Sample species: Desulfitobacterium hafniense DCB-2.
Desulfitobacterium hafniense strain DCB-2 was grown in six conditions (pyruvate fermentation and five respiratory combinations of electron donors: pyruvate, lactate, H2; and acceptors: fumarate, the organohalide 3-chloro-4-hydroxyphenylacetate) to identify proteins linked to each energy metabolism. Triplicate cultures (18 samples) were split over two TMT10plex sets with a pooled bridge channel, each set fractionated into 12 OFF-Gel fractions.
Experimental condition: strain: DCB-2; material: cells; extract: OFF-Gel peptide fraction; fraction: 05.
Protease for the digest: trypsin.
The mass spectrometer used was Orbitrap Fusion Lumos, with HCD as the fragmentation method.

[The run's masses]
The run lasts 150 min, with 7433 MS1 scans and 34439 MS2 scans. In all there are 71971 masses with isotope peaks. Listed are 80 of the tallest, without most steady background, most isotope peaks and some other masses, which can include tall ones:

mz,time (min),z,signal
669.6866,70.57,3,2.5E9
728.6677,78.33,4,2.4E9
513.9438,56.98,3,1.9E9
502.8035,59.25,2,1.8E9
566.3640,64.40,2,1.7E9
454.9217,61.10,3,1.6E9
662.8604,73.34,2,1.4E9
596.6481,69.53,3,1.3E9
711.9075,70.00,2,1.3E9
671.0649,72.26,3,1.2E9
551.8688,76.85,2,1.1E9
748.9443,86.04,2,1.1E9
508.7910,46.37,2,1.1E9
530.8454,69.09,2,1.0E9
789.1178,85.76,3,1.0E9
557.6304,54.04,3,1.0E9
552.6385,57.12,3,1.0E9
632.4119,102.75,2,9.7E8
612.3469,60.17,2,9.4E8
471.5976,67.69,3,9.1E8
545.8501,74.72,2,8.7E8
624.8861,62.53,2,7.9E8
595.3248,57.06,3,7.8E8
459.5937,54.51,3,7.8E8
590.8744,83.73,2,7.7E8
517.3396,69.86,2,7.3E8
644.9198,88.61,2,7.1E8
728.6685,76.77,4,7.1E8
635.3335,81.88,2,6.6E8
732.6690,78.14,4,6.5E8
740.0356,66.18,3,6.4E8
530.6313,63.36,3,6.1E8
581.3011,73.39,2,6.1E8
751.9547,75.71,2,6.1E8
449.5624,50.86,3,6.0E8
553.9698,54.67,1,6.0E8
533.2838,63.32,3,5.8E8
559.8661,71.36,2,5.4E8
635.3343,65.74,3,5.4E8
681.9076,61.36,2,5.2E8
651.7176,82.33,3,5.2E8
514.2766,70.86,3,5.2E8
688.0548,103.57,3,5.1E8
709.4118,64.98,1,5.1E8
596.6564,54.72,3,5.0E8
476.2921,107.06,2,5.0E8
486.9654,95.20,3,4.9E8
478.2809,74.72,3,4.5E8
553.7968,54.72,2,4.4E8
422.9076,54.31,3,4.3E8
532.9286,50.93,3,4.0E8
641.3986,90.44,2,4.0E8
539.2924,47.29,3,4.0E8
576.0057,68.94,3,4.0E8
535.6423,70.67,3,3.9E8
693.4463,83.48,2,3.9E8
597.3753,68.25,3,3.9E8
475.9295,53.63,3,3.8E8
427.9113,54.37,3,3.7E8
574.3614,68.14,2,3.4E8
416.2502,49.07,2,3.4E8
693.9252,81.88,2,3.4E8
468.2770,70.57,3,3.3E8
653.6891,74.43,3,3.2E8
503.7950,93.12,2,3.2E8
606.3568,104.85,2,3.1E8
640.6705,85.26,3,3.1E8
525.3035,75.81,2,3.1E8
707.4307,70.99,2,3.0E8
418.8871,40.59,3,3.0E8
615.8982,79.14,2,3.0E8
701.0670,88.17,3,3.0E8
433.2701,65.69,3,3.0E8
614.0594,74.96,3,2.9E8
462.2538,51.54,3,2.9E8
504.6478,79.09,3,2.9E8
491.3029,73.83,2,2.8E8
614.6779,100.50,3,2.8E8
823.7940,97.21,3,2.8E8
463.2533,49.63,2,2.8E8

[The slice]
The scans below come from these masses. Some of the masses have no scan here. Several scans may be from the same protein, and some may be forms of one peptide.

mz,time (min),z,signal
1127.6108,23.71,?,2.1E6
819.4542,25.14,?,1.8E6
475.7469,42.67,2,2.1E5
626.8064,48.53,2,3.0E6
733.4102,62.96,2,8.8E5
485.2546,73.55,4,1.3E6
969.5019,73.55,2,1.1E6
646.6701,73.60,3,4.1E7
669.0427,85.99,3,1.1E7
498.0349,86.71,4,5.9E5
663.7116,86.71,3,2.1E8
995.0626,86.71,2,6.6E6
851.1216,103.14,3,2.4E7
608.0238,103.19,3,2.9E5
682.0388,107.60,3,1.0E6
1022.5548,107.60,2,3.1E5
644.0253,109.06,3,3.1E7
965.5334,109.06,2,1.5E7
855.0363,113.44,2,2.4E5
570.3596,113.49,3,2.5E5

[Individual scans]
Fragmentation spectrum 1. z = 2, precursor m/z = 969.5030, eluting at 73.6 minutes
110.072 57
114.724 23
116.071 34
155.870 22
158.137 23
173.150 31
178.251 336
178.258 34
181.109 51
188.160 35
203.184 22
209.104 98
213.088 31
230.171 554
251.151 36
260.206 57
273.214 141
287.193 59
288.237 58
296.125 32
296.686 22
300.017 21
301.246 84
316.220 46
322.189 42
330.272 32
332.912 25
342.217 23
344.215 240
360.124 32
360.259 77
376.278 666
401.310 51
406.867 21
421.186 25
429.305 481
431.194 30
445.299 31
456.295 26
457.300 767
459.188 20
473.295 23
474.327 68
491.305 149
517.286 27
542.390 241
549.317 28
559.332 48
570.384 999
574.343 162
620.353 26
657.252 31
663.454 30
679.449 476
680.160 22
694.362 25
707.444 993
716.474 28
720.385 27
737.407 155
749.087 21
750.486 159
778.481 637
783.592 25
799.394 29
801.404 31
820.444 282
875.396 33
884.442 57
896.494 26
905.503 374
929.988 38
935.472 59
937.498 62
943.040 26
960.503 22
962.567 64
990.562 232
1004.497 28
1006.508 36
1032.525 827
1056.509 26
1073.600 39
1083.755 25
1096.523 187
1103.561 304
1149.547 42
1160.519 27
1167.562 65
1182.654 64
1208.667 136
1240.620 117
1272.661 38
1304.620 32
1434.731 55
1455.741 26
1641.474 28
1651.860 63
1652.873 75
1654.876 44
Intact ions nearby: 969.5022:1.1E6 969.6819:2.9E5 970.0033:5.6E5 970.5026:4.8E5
Peak labels: 110.07 = Imm-H, 181.11 = int. HA-CO, 209.10 = int. HA, 213.09 = int. PD, 230.17 = whole tag, 251.15 = int. LH, 287.19 = b1, 316.22 = a2, 322.19 = int. LHA, 344.22 = b2, 360.12 = int. PDM(+15.99), 376.28 = y1, 421.19 = int. HAPD, 429.31 = a3, 457.30 = b3, 473.30 = y2-H2O, 491.31 = y2, 542.39 = a4, 570.38 = b4, 574.34 = y3-CH4SO, 679.45 = a5, 707.44 = b5, 737.41 = y4-CH4SO, 750.49 = a6, 778.48 = b6, 801.40 = y4, 884.44 = y5-CH4SO, 937.50 = precursor-CH4SO^2, 960.50 = precursor-H2O^2, 962.57 = a8, 990.56 = b8, 1073.60 = b9-CH4SO, 1096.52 = y7-CH4SO, 1160.52 = y7, 1167.56 = y8-CH4SO, 1304.62 = y9-CH4SO
Candidate: (+229.16)-GGLLHAPDM(+15.99)YM(+15.99)DK(+229.16) (prob. 0.99)
Source protein: Fructose-1,6-bisphosphatase (Dhaf_4837, B8FZ80)

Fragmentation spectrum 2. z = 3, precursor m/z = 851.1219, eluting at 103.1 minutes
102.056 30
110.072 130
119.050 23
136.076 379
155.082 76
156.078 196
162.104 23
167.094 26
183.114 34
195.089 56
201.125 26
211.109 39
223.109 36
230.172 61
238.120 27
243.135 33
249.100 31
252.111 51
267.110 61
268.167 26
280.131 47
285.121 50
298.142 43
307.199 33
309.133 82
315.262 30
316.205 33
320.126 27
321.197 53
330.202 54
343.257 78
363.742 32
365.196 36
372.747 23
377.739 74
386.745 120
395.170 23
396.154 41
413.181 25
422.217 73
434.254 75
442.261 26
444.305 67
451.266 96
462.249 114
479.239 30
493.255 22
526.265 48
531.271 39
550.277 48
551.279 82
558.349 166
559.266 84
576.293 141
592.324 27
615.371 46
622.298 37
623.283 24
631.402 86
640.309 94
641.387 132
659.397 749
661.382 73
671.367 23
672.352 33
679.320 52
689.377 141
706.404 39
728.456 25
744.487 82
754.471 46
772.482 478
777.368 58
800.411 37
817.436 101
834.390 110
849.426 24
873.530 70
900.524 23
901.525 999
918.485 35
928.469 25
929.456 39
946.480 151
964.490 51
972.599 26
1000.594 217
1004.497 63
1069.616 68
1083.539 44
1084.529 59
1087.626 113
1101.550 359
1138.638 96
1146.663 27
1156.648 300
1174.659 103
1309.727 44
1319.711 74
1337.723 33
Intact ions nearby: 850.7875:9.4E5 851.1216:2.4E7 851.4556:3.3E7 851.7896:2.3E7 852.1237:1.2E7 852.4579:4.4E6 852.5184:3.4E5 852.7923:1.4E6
Peak labels: 102.06 = Imm-E, 110.07 = Imm-H, 136.08 = Imm-Y, 155.08 = int. PG, 156.08 = y1, 167.09 = int. GH-CO, 195.09 = int. GH, 230.17 = whole tag, 243.14 = int. IE, 252.11 = int. HN, 267.11 = y2-H2O, 268.17 = int. IPG, 285.12 = y2, 309.13 = int. GHN, 315.26 = a1, 343.26 = b1, 365.20 = int. HNL, 395.17 = y3-H2O, 396.15 = y3-NH3, 413.18 = y3, 422.22 = int. IGHN, 444.31 = b2, 462.25 = int. PGIGH, 493.26 = int. HNLQ, 526.27 = y4, 551.28 = y10^2, 558.35 = b3, 576.29 = int. PGIGHN, 622.30 = y5-H2O, 623.28 = y5-NH3, 631.40 = a4, 640.31 = y5, 641.39 = b4-H2O, 659.40 = b4, 744.49 = a5, 754.47 = b5-H2O, 772.48 = b5, 777.37 = y6, 834.39 = y7, 873.53 = a6, 901.53 = b6, 929.46 = y8-H2O, 972.60 = a7, 1000.59 = b7, 1004.50 = y9, 1069.62 = b8-H2O, 1083.54 = y10-H2O, 1084.53 = y10-NH3, 1087.63 = b8, 1101.55 = y10, 1146.66 = a9, 1156.65 = b9-H2O, 1174.66 = b9, 1309.73 = a10, 1319.71 = b10-H2O, 1337.72 = b10
Candidate: (+229.16)-LTNTIEVSSYIPGIGHNLQEH (prob. 0.99)
Source protein: Small ribosomal subunit protein uS12 (rpsL, B8G1W1)

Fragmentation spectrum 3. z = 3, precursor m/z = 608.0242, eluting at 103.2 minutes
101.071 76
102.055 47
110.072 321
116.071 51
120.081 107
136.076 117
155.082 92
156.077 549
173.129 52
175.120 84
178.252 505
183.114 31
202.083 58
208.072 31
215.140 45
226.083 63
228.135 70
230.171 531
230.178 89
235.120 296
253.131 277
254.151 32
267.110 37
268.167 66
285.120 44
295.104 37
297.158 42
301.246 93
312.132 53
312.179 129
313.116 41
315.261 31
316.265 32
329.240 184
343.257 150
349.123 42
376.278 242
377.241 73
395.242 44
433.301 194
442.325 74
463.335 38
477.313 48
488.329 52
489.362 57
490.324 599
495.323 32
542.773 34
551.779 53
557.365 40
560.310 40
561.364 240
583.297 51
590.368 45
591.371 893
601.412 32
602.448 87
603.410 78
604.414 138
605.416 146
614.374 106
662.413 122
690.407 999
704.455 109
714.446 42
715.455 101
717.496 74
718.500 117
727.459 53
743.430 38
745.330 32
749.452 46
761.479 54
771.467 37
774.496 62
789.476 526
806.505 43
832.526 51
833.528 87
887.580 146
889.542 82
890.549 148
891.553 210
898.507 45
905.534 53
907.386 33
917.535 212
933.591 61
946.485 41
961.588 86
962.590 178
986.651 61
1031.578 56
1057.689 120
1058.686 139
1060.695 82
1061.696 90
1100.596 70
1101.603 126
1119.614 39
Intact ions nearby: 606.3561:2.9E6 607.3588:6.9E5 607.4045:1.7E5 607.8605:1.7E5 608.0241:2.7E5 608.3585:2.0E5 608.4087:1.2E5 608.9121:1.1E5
Peak labels: 101.07 = Imm-Q, 102.06 = Imm-E, 120.08 = Imm-F, 230.17 = whole tag, 315.26 = a1, 343.26 = b1, 376.28 = y1, 433.30 = y2, 490.32 = b2, 561.36 = b3, 591.37 = y4, 662.41 = a4, 690.41 = b4, 704.46 = y5, 761.48 = a5, 771.47 = b5-H2O, 789.48 = b5, 889.54 = a6, 905.53 = y7, 917.54 = b6, 1031.58 = b7, 1100.60 = b8-H2O
Candidate: (+229.16)-IFAEVQNSITGGK(+229.16) (prob. 0.99)
Source protein: Formiminotransferase-cyclodeaminase (Dhaf_0556, B8FUX7)

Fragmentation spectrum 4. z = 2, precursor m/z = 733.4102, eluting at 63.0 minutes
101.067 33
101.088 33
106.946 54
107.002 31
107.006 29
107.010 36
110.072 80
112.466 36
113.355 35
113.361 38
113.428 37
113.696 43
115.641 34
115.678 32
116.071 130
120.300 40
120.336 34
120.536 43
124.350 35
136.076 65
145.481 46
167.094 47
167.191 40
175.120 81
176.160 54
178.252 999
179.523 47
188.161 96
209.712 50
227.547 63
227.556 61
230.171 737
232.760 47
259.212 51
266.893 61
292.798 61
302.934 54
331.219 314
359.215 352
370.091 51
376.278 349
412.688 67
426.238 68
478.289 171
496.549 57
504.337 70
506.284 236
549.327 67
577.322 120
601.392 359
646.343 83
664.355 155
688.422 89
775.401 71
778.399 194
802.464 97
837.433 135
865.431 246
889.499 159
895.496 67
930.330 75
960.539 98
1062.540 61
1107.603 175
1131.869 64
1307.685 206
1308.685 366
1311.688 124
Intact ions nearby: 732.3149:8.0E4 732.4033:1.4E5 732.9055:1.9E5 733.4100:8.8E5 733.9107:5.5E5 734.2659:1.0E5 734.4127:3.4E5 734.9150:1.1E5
Peak labels: 230.17 = whole tag, 331.22 = a1, 359.22 = b1, 376.28 = y1, 478.29 = a2, 504.34 = y2, 506.28 = b2, 549.33 = a3, 577.32 = b3, 601.39 = y3, 646.34 = b4-H2O, 664.36 = b4, 688.42 = y4, 778.40 = b6, 802.46 = y6, 837.43 = a7, 865.43 = b7, 889.50 = y7, 960.54 = y8, 1107.60 = y9
Candidate: (+229.16)-Q(+0.98)FASGGSPQK(+229.16) (prob. 0.99)
Source protein: Small ribosomal subunit protein uS12 (rpsL, B8G1W1)

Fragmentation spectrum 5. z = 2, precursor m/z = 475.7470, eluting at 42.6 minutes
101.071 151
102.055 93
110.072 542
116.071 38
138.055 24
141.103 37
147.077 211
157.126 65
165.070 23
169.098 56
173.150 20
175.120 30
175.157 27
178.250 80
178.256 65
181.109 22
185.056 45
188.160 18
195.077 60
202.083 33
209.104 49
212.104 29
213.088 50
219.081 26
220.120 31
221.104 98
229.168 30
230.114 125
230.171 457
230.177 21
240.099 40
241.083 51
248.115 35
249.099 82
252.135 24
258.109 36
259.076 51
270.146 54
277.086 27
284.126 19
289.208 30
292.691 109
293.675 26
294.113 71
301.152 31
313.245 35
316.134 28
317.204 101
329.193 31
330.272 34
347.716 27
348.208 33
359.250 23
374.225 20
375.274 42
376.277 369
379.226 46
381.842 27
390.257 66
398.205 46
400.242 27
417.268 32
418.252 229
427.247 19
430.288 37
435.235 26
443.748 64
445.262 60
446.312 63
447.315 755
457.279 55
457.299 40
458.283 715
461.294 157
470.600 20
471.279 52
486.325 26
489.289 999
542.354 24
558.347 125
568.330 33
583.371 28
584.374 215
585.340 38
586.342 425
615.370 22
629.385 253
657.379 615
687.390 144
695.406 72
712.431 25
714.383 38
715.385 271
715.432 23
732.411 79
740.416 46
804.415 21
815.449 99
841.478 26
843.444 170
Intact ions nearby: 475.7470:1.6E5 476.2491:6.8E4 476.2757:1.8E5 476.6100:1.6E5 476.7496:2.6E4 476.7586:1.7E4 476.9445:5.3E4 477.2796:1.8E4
Peak labels: 101.07 = Imm-Q, 147.08 = y1, 230.11 = y2-CH4SO, 230.17 = whole tag, 252.14 = int. TAP-H2O, 270.15 = int. TAP, 277.09 = y2-NH3, 289.21 = a1, 294.11 = y2, 301.15 = y3-CH4SO, 316.13 = int. PAM(+15.99), 317.20 = b1, 390.26 = a2, 398.21 = y4-CH4SO, 400.24 = b2-H2O, 418.25 = b2, 443.75 = precursor-CH4SO^2, 461.29 = a3, 471.28 = b3-H2O, 489.29 = b3, 558.35 = a4, 568.33 = b4-H2O, 586.34 = b4, 629.39 = a5, 657.38 = b5, 740.42 = b6-CH4SO, 804.42 = b6
Candidate: (+229.16)-STAPAM(+15.99)Q (prob. 0.99)
Source protein: Small ribosomal subunit protein uS12 (rpsL, B8G1W1)

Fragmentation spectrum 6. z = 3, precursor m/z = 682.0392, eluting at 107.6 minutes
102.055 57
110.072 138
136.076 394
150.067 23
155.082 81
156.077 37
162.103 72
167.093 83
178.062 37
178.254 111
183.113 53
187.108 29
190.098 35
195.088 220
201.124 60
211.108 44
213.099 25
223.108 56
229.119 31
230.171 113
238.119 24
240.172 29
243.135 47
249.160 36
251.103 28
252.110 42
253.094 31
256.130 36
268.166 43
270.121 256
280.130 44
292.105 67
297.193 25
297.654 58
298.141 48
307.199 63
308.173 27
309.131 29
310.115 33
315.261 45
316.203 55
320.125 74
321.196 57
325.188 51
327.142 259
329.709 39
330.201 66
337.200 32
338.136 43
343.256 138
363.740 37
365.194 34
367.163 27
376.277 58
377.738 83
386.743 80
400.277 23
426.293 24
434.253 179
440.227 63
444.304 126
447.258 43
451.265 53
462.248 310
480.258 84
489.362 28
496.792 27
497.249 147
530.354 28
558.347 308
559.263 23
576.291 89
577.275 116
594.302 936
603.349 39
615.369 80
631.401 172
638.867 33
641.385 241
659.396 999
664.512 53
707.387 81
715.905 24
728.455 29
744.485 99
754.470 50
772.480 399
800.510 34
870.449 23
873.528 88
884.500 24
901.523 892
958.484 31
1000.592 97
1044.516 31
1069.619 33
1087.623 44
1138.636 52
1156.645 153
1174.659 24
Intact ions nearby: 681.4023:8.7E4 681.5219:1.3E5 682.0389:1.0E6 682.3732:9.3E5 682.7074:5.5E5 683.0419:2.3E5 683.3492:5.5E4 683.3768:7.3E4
Relative to scan 2, the neutral mass is about 507.25 Da lighter. Recurring here: scan 2's b2, b3, b4, b5, b6, b7, b8 and b9. Moved by the same mass, divided by the ion's charge: that scan's y6 to 270.12 (y2 here), y7 to 327.14 (y3 here), y9 to 497.25 (y5 here), y10 to 594.30 (y6 here), y10^2 to 297.65 (y6^2 here).
Peak labels: 102.06 = Imm-E, 110.07 = Imm-H, 136.08 = Imm-Y, 155.08 = int. PG, 167.09 = int. GH-CO, 187.11 = int. VS, 195.09 = int. GH, 201.12 = int. EV-CO, 211.11 = int. EV-H2O, 223.11 = int. SY-CO, 229.12 = int. EV, 230.17 = whole tag, 243.14 = int. IE, 251.10 = int. SY, 252.11 = y2-H2O, 253.09 = y2-NH3, 268.17 = int. IPG, 270.12 = y2, 297.65 = y6^2, 308.17 = int. IGH, 309.13 = y3-H2O, 310.12 = y3-NH3, 315.26 = a1, 320.13 = int. SSY-H2O, 325.19 = int. PGIG, 327.14 = y3, 338.14 = int. SSY, 343.26 = b1, 365.19 = int. GIGH, 426.29 = b2-H2O, 440.23 = y4, 444.30 = b2, 462.25 = int. PGIGH, 497.25 = y5, 530.35 = a3, 558.35 = b3, 577.28 = y6-NH3, 594.30 = y6, 631.40 = a4, 641.39 = b4-H2O, 659.40 = b4, 707.39 = y7, 744.49 = a5, 754.47 = b5-H2O, 772.48 = b5, 870.45 = y8, 873.53 = a6, 884.50 = b6-NH3, 901.52 = b6, 1000.59 = b7, 1044.52 = y10, 1069.62 = b8-H2O, 1087.62 = b8, 1156.65 = b9-H2O, 1174.66 = b9
Candidate: (+229.16)-LTNTIEVSSYIPGIGHN (prob. 0.99)
Source protein: Small ribosomal subunit protein uS12 (rpsL, B8G1W1)

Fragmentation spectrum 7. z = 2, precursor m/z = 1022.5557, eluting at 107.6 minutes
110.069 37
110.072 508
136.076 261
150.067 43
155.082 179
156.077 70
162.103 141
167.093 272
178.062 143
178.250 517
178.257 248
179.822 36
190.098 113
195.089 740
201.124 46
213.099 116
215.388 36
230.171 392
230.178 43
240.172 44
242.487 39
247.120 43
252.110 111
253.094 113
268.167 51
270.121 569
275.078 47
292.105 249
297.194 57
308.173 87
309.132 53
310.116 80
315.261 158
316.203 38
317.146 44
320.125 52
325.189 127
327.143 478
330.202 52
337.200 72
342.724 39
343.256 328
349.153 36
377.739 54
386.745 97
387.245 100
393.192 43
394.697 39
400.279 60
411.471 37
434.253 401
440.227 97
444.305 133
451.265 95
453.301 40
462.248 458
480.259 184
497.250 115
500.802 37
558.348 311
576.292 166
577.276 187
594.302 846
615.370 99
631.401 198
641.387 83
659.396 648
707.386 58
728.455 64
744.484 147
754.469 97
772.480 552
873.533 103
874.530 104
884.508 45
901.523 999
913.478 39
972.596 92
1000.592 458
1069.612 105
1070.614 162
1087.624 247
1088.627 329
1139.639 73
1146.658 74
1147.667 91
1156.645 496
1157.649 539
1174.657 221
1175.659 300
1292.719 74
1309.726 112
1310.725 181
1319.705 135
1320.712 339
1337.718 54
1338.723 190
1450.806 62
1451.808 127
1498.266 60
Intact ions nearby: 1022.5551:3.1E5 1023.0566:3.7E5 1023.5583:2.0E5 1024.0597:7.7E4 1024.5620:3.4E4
Same neutral mass as scan 6, in a different charge state and at about the same time. Shared peaks include that scan's b8, b9, y2, y3, y4, y5, y6 and y7.
Peak labels: 110.07 = Imm-H, 136.08 = Imm-Y, 155.08 = int. PG, 167.09 = int. GH-CO, 195.09 = int. GH, 230.17 = whole tag, 252.11 = y2-H2O, 253.09 = y2-NH3, 268.17 = int. IPG, 270.12 = y2, 308.17 = int. IGH, 309.13 = y3-H2O, 310.12 = y3-NH3, 315.26 = a1, 317.15 = int. TNT, 325.19 = int. PGIG, 327.14 = y3, 343.26 = b1, 440.23 = y4, 444.31 = b2, 462.25 = int. PGIGH, 497.25 = y5, 558.35 = b3, 577.28 = y6-NH3, 594.30 = y6, 631.40 = a4, 641.39 = b4-H2O, 659.40 = b4, 707.39 = y7, 744.48 = a5, 754.47 = b5-H2O, 772.48 = b5, 873.53 = a6, 874.53 = a6 M+1, 901.52 = b6, 972.60 = a7, 1000.59 = b7, 1069.61 = b8-H2O, 1087.62 = b8, 1088.63 = b8 M+1, 1146.66 = a9, 1147.67 = a9 M+1, 1156.65 = b9-H2O, 1157.65 = b9-H2O M+1, 1174.66 = b9, 1175.66 = b9 M+1, 1309.73 = a10, 1319.71 = b10-H2O, 1337.72 = b10, 1450.81 = b11
Candidate: (+229.16)-LTNTIEVSSYIPGIGHN (prob. 0.99)
Source protein: Small ribosomal subunit protein uS12 (rpsL, B8G1W1)

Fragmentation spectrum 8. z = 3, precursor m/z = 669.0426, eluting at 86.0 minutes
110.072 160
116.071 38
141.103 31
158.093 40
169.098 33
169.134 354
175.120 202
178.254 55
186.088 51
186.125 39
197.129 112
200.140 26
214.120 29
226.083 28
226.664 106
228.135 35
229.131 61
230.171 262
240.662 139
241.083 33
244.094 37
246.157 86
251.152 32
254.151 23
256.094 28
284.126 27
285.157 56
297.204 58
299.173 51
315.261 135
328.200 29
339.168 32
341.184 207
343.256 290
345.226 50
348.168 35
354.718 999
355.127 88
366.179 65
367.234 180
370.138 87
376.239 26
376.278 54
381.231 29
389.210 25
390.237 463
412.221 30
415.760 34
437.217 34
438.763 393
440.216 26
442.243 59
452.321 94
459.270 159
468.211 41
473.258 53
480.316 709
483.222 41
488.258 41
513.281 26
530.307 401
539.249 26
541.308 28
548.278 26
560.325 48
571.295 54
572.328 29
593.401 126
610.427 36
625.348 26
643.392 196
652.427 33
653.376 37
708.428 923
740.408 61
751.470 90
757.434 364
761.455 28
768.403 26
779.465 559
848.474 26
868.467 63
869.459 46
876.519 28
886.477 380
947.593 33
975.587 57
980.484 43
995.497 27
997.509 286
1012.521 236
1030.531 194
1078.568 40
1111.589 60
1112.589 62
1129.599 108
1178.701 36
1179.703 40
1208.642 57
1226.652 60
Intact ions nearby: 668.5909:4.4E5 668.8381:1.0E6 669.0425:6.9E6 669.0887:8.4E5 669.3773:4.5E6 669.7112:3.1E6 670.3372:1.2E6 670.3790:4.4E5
Peak labels: none made
Candidate: unassigned

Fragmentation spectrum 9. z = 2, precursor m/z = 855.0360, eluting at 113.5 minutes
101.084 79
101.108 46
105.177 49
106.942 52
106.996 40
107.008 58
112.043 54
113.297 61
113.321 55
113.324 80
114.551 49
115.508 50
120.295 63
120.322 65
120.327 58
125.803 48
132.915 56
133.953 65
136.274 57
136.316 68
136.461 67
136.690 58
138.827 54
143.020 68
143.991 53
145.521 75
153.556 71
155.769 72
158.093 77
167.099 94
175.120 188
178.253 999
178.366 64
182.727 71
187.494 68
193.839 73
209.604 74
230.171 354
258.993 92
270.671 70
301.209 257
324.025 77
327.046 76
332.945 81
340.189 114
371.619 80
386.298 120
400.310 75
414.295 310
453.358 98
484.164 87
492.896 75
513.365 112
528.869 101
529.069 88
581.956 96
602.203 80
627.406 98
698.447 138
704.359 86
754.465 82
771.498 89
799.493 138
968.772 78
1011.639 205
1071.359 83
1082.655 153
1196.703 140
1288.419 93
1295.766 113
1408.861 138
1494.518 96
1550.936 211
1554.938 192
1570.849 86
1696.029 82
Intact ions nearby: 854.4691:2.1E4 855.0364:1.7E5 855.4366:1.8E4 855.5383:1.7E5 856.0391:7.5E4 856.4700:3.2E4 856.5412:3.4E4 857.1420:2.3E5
Peak labels: 158.09 = y1-NH3, 175.12 = y1, 230.17 = whole tag, 301.21 = b1, 340.19 = int. PLE, 386.30 = a2, 414.30 = b2, 513.37 = b3, 627.41 = b4, 698.45 = b5, 771.50 = a6, 799.49 = b6, 1011.64 = b8, 1082.66 = y10, 1196.70 = y11, 1295.77 = y12, 1408.86 = y13
Candidate: (+229.16)-ALVNATLVPLEIAR (prob. 0.99)
Source protein: Formiminotransferase-cyclodeaminase (Dhaf_0556, B8FUX7)

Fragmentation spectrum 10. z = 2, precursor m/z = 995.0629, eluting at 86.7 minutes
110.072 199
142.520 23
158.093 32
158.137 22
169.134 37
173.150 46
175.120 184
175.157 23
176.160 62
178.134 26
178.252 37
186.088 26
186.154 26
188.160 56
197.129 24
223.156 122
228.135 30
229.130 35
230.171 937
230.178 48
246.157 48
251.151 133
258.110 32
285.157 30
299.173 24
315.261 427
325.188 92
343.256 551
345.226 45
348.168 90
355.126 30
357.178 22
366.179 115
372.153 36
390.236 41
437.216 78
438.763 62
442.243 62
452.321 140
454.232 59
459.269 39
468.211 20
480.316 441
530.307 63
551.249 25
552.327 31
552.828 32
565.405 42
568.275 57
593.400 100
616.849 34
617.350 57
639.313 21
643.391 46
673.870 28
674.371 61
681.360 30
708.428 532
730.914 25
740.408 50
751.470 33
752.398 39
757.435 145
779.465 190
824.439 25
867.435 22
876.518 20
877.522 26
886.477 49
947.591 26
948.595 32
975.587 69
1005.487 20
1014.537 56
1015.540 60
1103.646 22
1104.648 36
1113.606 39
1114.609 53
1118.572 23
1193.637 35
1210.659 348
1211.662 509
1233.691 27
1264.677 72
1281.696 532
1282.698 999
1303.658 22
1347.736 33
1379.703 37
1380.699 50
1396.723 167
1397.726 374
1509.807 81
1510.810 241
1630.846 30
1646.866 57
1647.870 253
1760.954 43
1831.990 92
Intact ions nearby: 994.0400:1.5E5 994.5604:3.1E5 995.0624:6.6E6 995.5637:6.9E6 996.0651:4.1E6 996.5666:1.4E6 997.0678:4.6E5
Peak labels: 110.07 = Imm-H, 158.09 = y1-NH3, 169.13 = int. PV-CO, 175.12 = y1, 186.09 = int. AN, 197.13 = int. PV, 223.16 = int. HL-CO, 228.14 = int. VQ, 229.13 = y2-NH3, 230.17 = whole tag, 246.16 = y2, 251.15 = int. HL, 258.11 = int. QE, 285.16 = int. ANV, 299.17 = int. NLA, 315.26 = a1, 325.19 = int. PVQ, 343.26 = b1, 345.23 = y3, 357.18 = int. VQE, 366.18 = int. HLD, 372.15 = int. QEN, 437.22 = int. HLDA, 442.24 = y4-NH3, 452.32 = a2, 454.23 = int. PVQE, 459.27 = y4, 480.32 = b2, 530.31 = y5, 552.33 = b8^2, 552.83 = b8^2 M+1, 565.41 = a3, 568.28 = int. PVQEN, 593.40 = b3, 616.85 = b9^2, 643.39 = y6, 673.87 = b10^2, 681.36 = int. PVQENL, 708.43 = b4, 740.41 = y7-NH3, 751.47 = a5, 757.44 = y7, 779.47 = b5, 876.52 = b6, 886.48 = y8, 947.59 = a7, 975.59 = b7, 1014.54 = y9, 1015.54 = y9 M+1, 1103.65 = b8, 1113.61 = y10, 1114.61 = y10 M+1, 1193.64 = y11-NH3, 1210.66 = y11, 1211.66 = y11 M+1, 1264.68 = y12-NH3, 1281.70 = y12, 1379.70 = y13-NH3, 1380.70 = y13-NH3 M+1, 1396.72 = y13, 1509.81 = y14, 1646.87 = y15
Candidate: (+229.16)-IHLDAPVQENLANVAR (prob. 0.99)
Source protein: Fructose-1,6-bisphosphatase (Dhaf_4837, B8FZ80)

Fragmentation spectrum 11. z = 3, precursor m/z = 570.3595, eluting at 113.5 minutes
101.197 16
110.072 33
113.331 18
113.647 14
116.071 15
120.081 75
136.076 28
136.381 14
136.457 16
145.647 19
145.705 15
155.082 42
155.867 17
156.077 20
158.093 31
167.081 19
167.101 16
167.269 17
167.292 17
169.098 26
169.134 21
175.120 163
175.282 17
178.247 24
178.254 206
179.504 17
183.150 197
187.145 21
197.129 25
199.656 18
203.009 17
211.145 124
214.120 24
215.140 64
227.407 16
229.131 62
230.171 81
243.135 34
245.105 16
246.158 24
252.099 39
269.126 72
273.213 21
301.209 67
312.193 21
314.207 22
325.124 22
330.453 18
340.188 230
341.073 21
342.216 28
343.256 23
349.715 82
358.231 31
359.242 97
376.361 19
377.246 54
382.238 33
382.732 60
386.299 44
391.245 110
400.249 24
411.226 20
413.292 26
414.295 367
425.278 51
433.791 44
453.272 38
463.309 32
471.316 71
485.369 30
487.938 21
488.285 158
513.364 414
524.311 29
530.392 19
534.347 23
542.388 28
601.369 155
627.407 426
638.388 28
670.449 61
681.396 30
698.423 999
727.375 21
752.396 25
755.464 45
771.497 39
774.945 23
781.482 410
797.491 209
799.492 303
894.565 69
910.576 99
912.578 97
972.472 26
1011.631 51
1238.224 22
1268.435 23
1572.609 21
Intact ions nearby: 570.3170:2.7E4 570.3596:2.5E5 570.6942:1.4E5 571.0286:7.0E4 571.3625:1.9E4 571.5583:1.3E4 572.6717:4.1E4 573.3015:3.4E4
Same neutral mass as scan 9, at another charge and at about the same time. The peaks in common include scan 9's b1, b2, b3, b4, b6 and y1.
Peak labels: 158.09 = y1-NH3, 169.13 = int. VP-CO, 175.12 = y1, 183.15 = int. PL-CO, 187.15 = int. TL-CO, 197.13 = int. VP, 211.15 = int. PL, 214.12 = int. VN, 215.14 = int. TL, 229.13 = y2-NH3, 230.17 = whole tag, 243.14 = int. LE, 246.16 = y2, 273.21 = a1, 301.21 = b1, 314.21 = int. TLV, 340.19 = int. PLE, 342.22 = y3-NH3, 349.72 = y6^2, 359.24 = y3, 386.30 = a2, 414.30 = b2, 453.27 = int. PLEI, 485.37 = a3, 488.29 = y4, 513.36 = b3, 524.31 = int. PLEIA, 601.37 = y5, 627.41 = b4, 681.40 = y6-NH3, 698.42 = y6, 771.50 = a6, 781.48 = b6-H2O, 797.49 = y7, 799.49 = b6, 894.57 = b7-H2O, 910.58 = y8, 912.58 = b7
Candidate: (+229.16)-ALVNATLVPLEIAR (prob. 0.99)
Source protein: Formiminotransferase-cyclodeaminase (Dhaf_0556, B8FUX7)

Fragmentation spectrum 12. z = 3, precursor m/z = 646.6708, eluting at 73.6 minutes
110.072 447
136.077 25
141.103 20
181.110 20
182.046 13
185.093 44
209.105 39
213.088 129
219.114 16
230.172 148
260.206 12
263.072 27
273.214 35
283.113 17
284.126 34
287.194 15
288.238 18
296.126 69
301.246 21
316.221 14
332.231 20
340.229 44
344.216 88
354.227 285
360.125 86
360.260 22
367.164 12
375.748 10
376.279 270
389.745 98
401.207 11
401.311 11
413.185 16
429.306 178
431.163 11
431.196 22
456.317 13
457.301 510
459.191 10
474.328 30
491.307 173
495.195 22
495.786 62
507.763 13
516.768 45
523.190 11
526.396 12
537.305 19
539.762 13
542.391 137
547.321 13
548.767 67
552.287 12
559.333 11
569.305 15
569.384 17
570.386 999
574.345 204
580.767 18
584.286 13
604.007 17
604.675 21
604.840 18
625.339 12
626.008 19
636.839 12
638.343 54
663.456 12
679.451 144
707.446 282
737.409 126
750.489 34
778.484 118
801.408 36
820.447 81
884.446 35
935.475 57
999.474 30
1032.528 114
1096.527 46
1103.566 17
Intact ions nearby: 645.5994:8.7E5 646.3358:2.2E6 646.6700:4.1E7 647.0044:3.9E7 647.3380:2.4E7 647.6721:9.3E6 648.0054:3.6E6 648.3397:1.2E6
Same neutral mass as scan 1, in a different charge state and at about the same time. Recurring here: scan 1's b2, b3, b4, b5, b6, y1, y2 and y4.
Peak labels: 110.07 = Imm-H, 136.08 = Imm-Y, 181.11 = int. HA-CO, 185.09 = int. PD-CO, 209.11 = int. HA, 213.09 = int. PD, 230.17 = whole tag, 263.07 = int. DM(+15.99), 284.13 = int. APD, 287.19 = b1, 316.22 = a2, 344.22 = b2, 354.23 = b5^2, 360.13 = int. PDM(+15.99), 376.28 = y1, 389.75 = b6^2, 401.21 = y4^2, 429.31 = a3, 431.16 = int. APDM(+15.99), 457.30 = b3, 491.31 = y2, 495.79 = b8^2, 523.19 = int. PDM(+15.99)Y, 542.39 = a4, 548.77 = y7-CH4SO^2, 569.31 = b9^2, 570.39 = b4, 574.35 = y3-CH4SO, 580.77 = y7^2, 625.34 = precursor-CH4SO^3, 638.34 = y3, 679.45 = a5, 707.45 = b5, 737.41 = y4-CH4SO, 750.49 = a6, 778.48 = b6, 801.41 = y4, 884.45 = y5-CH4SO, 999.47 = y6-CH4SO, 1096.53 = y7-CH4SO
Candidate: (+229.16)-GGLLHAPDM(+15.99)YM(+15.99)DK(+229.16) (prob. 0.99)
Source protein: Fructose-1,6-bisphosphatase (Dhaf_4837, B8FZ80)

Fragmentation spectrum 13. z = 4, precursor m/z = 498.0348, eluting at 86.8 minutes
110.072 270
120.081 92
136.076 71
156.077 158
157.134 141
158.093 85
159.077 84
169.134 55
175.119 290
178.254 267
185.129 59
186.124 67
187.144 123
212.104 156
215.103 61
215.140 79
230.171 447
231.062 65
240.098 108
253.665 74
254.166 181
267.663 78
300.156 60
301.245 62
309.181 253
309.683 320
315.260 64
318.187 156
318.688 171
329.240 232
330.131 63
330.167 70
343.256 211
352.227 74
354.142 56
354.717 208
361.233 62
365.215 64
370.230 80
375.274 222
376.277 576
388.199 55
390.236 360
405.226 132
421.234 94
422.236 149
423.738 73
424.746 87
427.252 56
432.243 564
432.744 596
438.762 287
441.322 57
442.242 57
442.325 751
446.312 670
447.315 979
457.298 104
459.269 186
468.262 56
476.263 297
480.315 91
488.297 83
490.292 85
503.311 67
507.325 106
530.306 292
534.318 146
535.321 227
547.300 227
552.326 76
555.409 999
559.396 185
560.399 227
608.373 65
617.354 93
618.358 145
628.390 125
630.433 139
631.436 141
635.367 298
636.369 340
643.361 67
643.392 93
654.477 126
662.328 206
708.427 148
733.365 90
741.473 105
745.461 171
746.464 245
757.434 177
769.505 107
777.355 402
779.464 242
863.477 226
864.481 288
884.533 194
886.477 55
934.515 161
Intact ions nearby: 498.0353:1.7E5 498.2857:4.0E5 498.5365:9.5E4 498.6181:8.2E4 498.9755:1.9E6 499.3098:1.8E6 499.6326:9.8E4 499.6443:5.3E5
The same neutral mass as scan 10, at another charge and at about the same time. Recurring here: scan 10's b5, b8^2, y1, y4, y5, y6, y7 and y8.
Peak labels: 110.07 = Imm-H, 158.09 = y1-NH3, 175.12 = y1, 230.17 = whole tag, 315.26 = a1, 343.26 = b1, 354.72 = b4^2, 390.24 = b5^2, 438.76 = b6^2, 442.24 = y4-NH3, 459.27 = y4, 480.32 = b2, 488.30 = b7^2, 530.31 = y5, 552.33 = b8^2, 643.39 = y6, 708.43 = b4, 757.43 = y7, 779.46 = b5, 863.48 = b14-H2O^2, 886.48 = y8
Candidate: (+229.16)-IHLDAPVQENLANVAR (prob. 0.99)
Source protein: Fructose-1,6-bisphosphatase (Dhaf_4837, B8FZ80)

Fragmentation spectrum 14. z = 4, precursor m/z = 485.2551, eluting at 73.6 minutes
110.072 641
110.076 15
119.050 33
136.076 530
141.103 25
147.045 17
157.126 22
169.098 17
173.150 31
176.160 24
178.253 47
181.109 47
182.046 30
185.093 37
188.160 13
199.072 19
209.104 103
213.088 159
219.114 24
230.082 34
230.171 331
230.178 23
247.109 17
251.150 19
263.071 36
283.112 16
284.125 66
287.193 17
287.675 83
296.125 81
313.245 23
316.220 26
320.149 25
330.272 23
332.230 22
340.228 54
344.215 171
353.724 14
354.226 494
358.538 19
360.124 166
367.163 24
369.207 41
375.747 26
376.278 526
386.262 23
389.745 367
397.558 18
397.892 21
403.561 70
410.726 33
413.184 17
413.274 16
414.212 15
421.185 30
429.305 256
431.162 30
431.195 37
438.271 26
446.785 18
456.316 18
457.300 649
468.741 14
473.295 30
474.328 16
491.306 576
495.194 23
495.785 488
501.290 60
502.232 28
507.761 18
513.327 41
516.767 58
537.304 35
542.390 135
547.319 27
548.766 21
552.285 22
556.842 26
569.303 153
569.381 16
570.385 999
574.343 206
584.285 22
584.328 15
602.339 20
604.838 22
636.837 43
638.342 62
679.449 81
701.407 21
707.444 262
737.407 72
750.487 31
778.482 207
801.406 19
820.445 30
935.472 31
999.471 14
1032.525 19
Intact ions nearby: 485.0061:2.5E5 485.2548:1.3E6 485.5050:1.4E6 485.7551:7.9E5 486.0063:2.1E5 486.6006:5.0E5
Same neutral mass as scan 1, at another charge and at about the same time. The peaks in common include scan 1's b2, b3, b4, b5, b6, y1, y2 and y4.
Peak labels: 110.07 = Imm-H, 136.08 = Imm-Y, 141.10 = int. AP-CO, 169.10 = int. AP, 181.11 = int. HA-CO, 185.09 = int. PD-CO, 209.10 = int. HA, 213.09 = int. PD, 230.17 = whole tag, 251.15 = int. LH, 263.07 = int. DM(+15.99), 284.13 = int. APD, 287.19 = b1, 316.22 = a2, 344.22 = b2, 354.23 = b5^2, 360.12 = int. PDM(+15.99), 376.28 = y1, 389.75 = b6^2, 421.19 = int. HAPD, 429.31 = a3, 431.16 = int. APDM(+15.99), 438.27 = b7^2, 457.30 = b3, 473.30 = y2-H2O, 491.31 = y2, 495.79 = b8^2, 542.39 = a4, 569.30 = b9^2, 570.39 = b4, 574.34 = y3-CH4SO, 638.34 = y3, 679.45 = a5, 707.44 = b5, 737.41 = y4-CH4SO, 750.49 = a6, 778.48 = b6, 801.41 = y4, 999.47 = y6-CH4SO
Candidate: (+229.16)-GGLLHAPDM(+15.99)YM(+15.99)DK(+229.16) (prob. 0.99)
Source protein: Fructose-1,6-bisphosphatase (Dhaf_4837, B8FZ80)

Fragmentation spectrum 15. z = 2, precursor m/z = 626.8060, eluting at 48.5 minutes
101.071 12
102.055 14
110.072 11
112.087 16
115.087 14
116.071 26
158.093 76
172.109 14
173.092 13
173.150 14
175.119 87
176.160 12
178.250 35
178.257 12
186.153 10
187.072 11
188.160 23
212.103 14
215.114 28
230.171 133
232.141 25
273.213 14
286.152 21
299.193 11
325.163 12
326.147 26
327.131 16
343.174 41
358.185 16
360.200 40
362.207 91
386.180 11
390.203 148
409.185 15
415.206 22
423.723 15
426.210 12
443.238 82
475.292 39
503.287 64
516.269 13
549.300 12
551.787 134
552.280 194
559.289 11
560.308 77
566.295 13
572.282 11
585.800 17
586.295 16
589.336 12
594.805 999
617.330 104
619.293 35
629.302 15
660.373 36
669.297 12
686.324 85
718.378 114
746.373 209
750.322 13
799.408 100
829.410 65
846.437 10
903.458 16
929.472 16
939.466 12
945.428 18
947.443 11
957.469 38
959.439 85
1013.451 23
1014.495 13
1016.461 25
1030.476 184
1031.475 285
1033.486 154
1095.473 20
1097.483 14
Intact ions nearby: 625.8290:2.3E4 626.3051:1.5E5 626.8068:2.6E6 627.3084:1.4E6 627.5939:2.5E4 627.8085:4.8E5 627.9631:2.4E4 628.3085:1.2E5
Peak labels: 101.07 = Imm-Q, 102.06 = Imm-E, 112.09 = Imm-R-NH3, 158.09 = y1-NH3, 175.12 = y1, 215.11 = y2-NH3, 230.17 = whole tag, 232.14 = y2, 343.17 = y3-NH3, 360.20 = y3, 362.21 = a1, 390.20 = b1, 443.24 = y4-CH4SO, 475.29 = a2, 503.29 = b2, 560.31 = b3, 572.28 = y5-CH4SO, 589.34 = a4, 594.81 = precursor-CH4SO^2, 617.33 = b4, 629.30 = y6-CH4SO, 686.32 = y7-CH4SO, 718.38 = a5, 746.37 = b5, 750.32 = y7, 799.41 = y8-CH4SO, 829.41 = b6-CH4SO, 957.47 = b7-CH4SO, 1014.50 = b8-CH4SO
Candidate: (+229.16)-C(+57.02)LGGEM(+15.99)QGR (prob. 0.99)
Source protein: Fructose-1,6-bisphosphatase (Dhaf_4837, B8FZ80)

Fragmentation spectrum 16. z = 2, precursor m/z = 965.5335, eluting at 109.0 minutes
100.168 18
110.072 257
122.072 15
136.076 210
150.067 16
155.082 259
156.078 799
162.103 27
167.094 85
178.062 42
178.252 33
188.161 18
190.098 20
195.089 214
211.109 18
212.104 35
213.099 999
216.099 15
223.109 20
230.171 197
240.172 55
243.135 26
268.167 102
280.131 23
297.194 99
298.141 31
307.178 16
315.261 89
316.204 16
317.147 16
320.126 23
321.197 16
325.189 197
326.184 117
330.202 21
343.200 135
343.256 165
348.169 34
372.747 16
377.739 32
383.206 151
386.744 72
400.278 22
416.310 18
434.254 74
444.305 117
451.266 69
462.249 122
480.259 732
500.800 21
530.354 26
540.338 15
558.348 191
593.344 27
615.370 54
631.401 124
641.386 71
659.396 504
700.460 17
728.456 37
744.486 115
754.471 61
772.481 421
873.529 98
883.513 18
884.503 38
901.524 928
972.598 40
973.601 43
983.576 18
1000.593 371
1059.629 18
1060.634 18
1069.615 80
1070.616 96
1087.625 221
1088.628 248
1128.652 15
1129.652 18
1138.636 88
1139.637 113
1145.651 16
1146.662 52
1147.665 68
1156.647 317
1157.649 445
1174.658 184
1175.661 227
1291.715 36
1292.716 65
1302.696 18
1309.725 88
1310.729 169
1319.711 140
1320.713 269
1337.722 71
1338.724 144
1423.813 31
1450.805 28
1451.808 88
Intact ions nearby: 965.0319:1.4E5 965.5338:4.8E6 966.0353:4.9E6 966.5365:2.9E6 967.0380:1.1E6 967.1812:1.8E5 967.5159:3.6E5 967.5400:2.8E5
Relative to scan 6, the neutral mass is about 114.04 Da lighter. Recurring here: that scan's b2, b3, b4, b5, b6, b7, b8 and b9. Shifted by that mass: that scan's y2 to 156.08 (y1 here), y3 to 213.10 (y2 here), y4 to 326.18 (y3 here), y5 to 383.21 (y4 here), y6 to 480.26 (y5 here).
Peak labels: 110.07 = Imm-H, 136.08 = Imm-Y, 155.08 = int. PG, 156.08 = y1, 195.09 = y2-H2O, 213.10 = y2, 216.10 = int. TN, 230.17 = whole tag, 243.14 = int. IE, 268.17 = int. IPG, 315.26 = a1, 317.15 = int. TNT, 325.19 = int. PGIG, 326.18 = y3, 343.26 = b1, 383.21 = y4, 416.31 = a2, 444.31 = b2, 480.26 = y5, 530.35 = a3, 540.34 = b3-H2O, 558.35 = b3, 593.34 = y6, 631.40 = a4, 641.39 = b4-H2O, 659.40 = b4, 744.49 = a5, 754.47 = b5-H2O, 772.48 = b5, 873.53 = a6, 883.51 = b6-H2O, 884.50 = b6-NH3, 901.52 = b6, 972.60 = a7, 973.60 = a7 M+1, 1000.59 = b7, 1059.63 = a8, 1060.63 = a8 M+1, 1069.62 = b8-H2O, 1070.62 = b8-H2O M+1, 1087.63 = b8, 1088.63 = b8 M+1, 1146.66 = a9, 1147.67 = a9 M+1, 1156.65 = b9-H2O, 1157.65 = b9-H2O M+1, 1174.66 = b9, 1175.66 = b9 M+1, 1309.73 = a10, 1319.71 = b10-H2O, 1337.72 = b10, 1450.81 = b11
Candidate: (+229.16)-LTNTIEVSSYIPGIGH (prob. 0.99)
Source protein: Small ribosomal subunit protein uS12 (rpsL, B8G1W1)

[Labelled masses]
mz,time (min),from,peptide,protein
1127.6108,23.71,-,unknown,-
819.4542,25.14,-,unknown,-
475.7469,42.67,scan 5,(+229.16)-STAPAM(+15.99)Q,rpsL
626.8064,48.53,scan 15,(+229.16)-C(+57.02)LGGEM(+15.99)QGR,"Fructose-1,6-bisphosphatase (B8FZ80)"
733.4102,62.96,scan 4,(+229.16)-Q(+0.98)FASGGSPQK(+229.16),rpsL
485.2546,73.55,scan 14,(+229.16)-GGLLHAPDM(+15.99)YM(+15.99)DK(+229.16),"Fructose-1,6-bisphosphatase (B8FZ80)"
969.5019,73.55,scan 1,(+229.16)-GGLLHAPDM(+15.99)YM(+15.99)DK(+229.16),"Fructose-1,6-bisphosphatase (B8FZ80)"
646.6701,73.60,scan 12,(+229.16)-GGLLHAPDM(+15.99)YM(+15.99)DK(+229.16),"Fructose-1,6-bisphosphatase (B8FZ80)"
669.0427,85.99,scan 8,unknown,-
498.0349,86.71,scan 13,(+229.16)-IHLDAPVQENLANVAR,"Fructose-1,6-bisphosphatase (B8FZ80)"
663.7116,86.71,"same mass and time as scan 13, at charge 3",(+229.16)-IHLDAPVQENLANVAR,"Fructose-1,6-bisphosphatase (B8FZ80)"
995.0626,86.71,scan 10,(+229.16)-IHLDAPVQENLANVAR,"Fructose-1,6-bisphosphatase (B8FZ80)"
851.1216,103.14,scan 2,(+229.16)-LTNTIEVSSYIPGIGHNLQEH,rpsL
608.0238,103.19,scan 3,(+229.16)-IFAEVQNSITGGK(+229.16),Formiminotransferase-cyclodeaminase (B8FUX7)
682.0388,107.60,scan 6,(+229.16)-LTNTIEVSSYIPGIGHN,rpsL
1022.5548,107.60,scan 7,(+229.16)-LTNTIEVSSYIPGIGHN,rpsL
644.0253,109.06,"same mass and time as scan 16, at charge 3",(+229.16)-LTNTIEVSSYIPGIGH,rpsL
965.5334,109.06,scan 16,(+229.16)-LTNTIEVSSYIPGIGH,rpsL
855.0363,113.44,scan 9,(+229.16)-ALVNATLVPLEIAR,Formiminotransferase-cyclodeaminase (B8FUX7)
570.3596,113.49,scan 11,(+229.16)-ALVNATLVPLEIAR,Formiminotransferase-cyclodeaminase (B8FUX7)

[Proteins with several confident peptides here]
- Scans 1, 10, 12, 13, 14 and 15: 3 peptides of Fructose-1,6-bisphosphatase (Dhaf_4837, B8FZ80). These scans cover residues 116-128, 139-154 and 229-237 of its 330 residues.
- Scans 2, 4, 5, 6, 7 and 16: 5 peptides of Small ribosomal subunit protein uS12 (rpsL, B8G1W1). These scans cover residues 19-25, 35-44 and 71-91 of its 140 residues.
- Scans 3, 9 and 11: 2 peptides of Formiminotransferase-cyclodeaminase (Dhaf_0556, B8FUX7). These scans cover residues 109-122 and 198-210 of its 212 residues.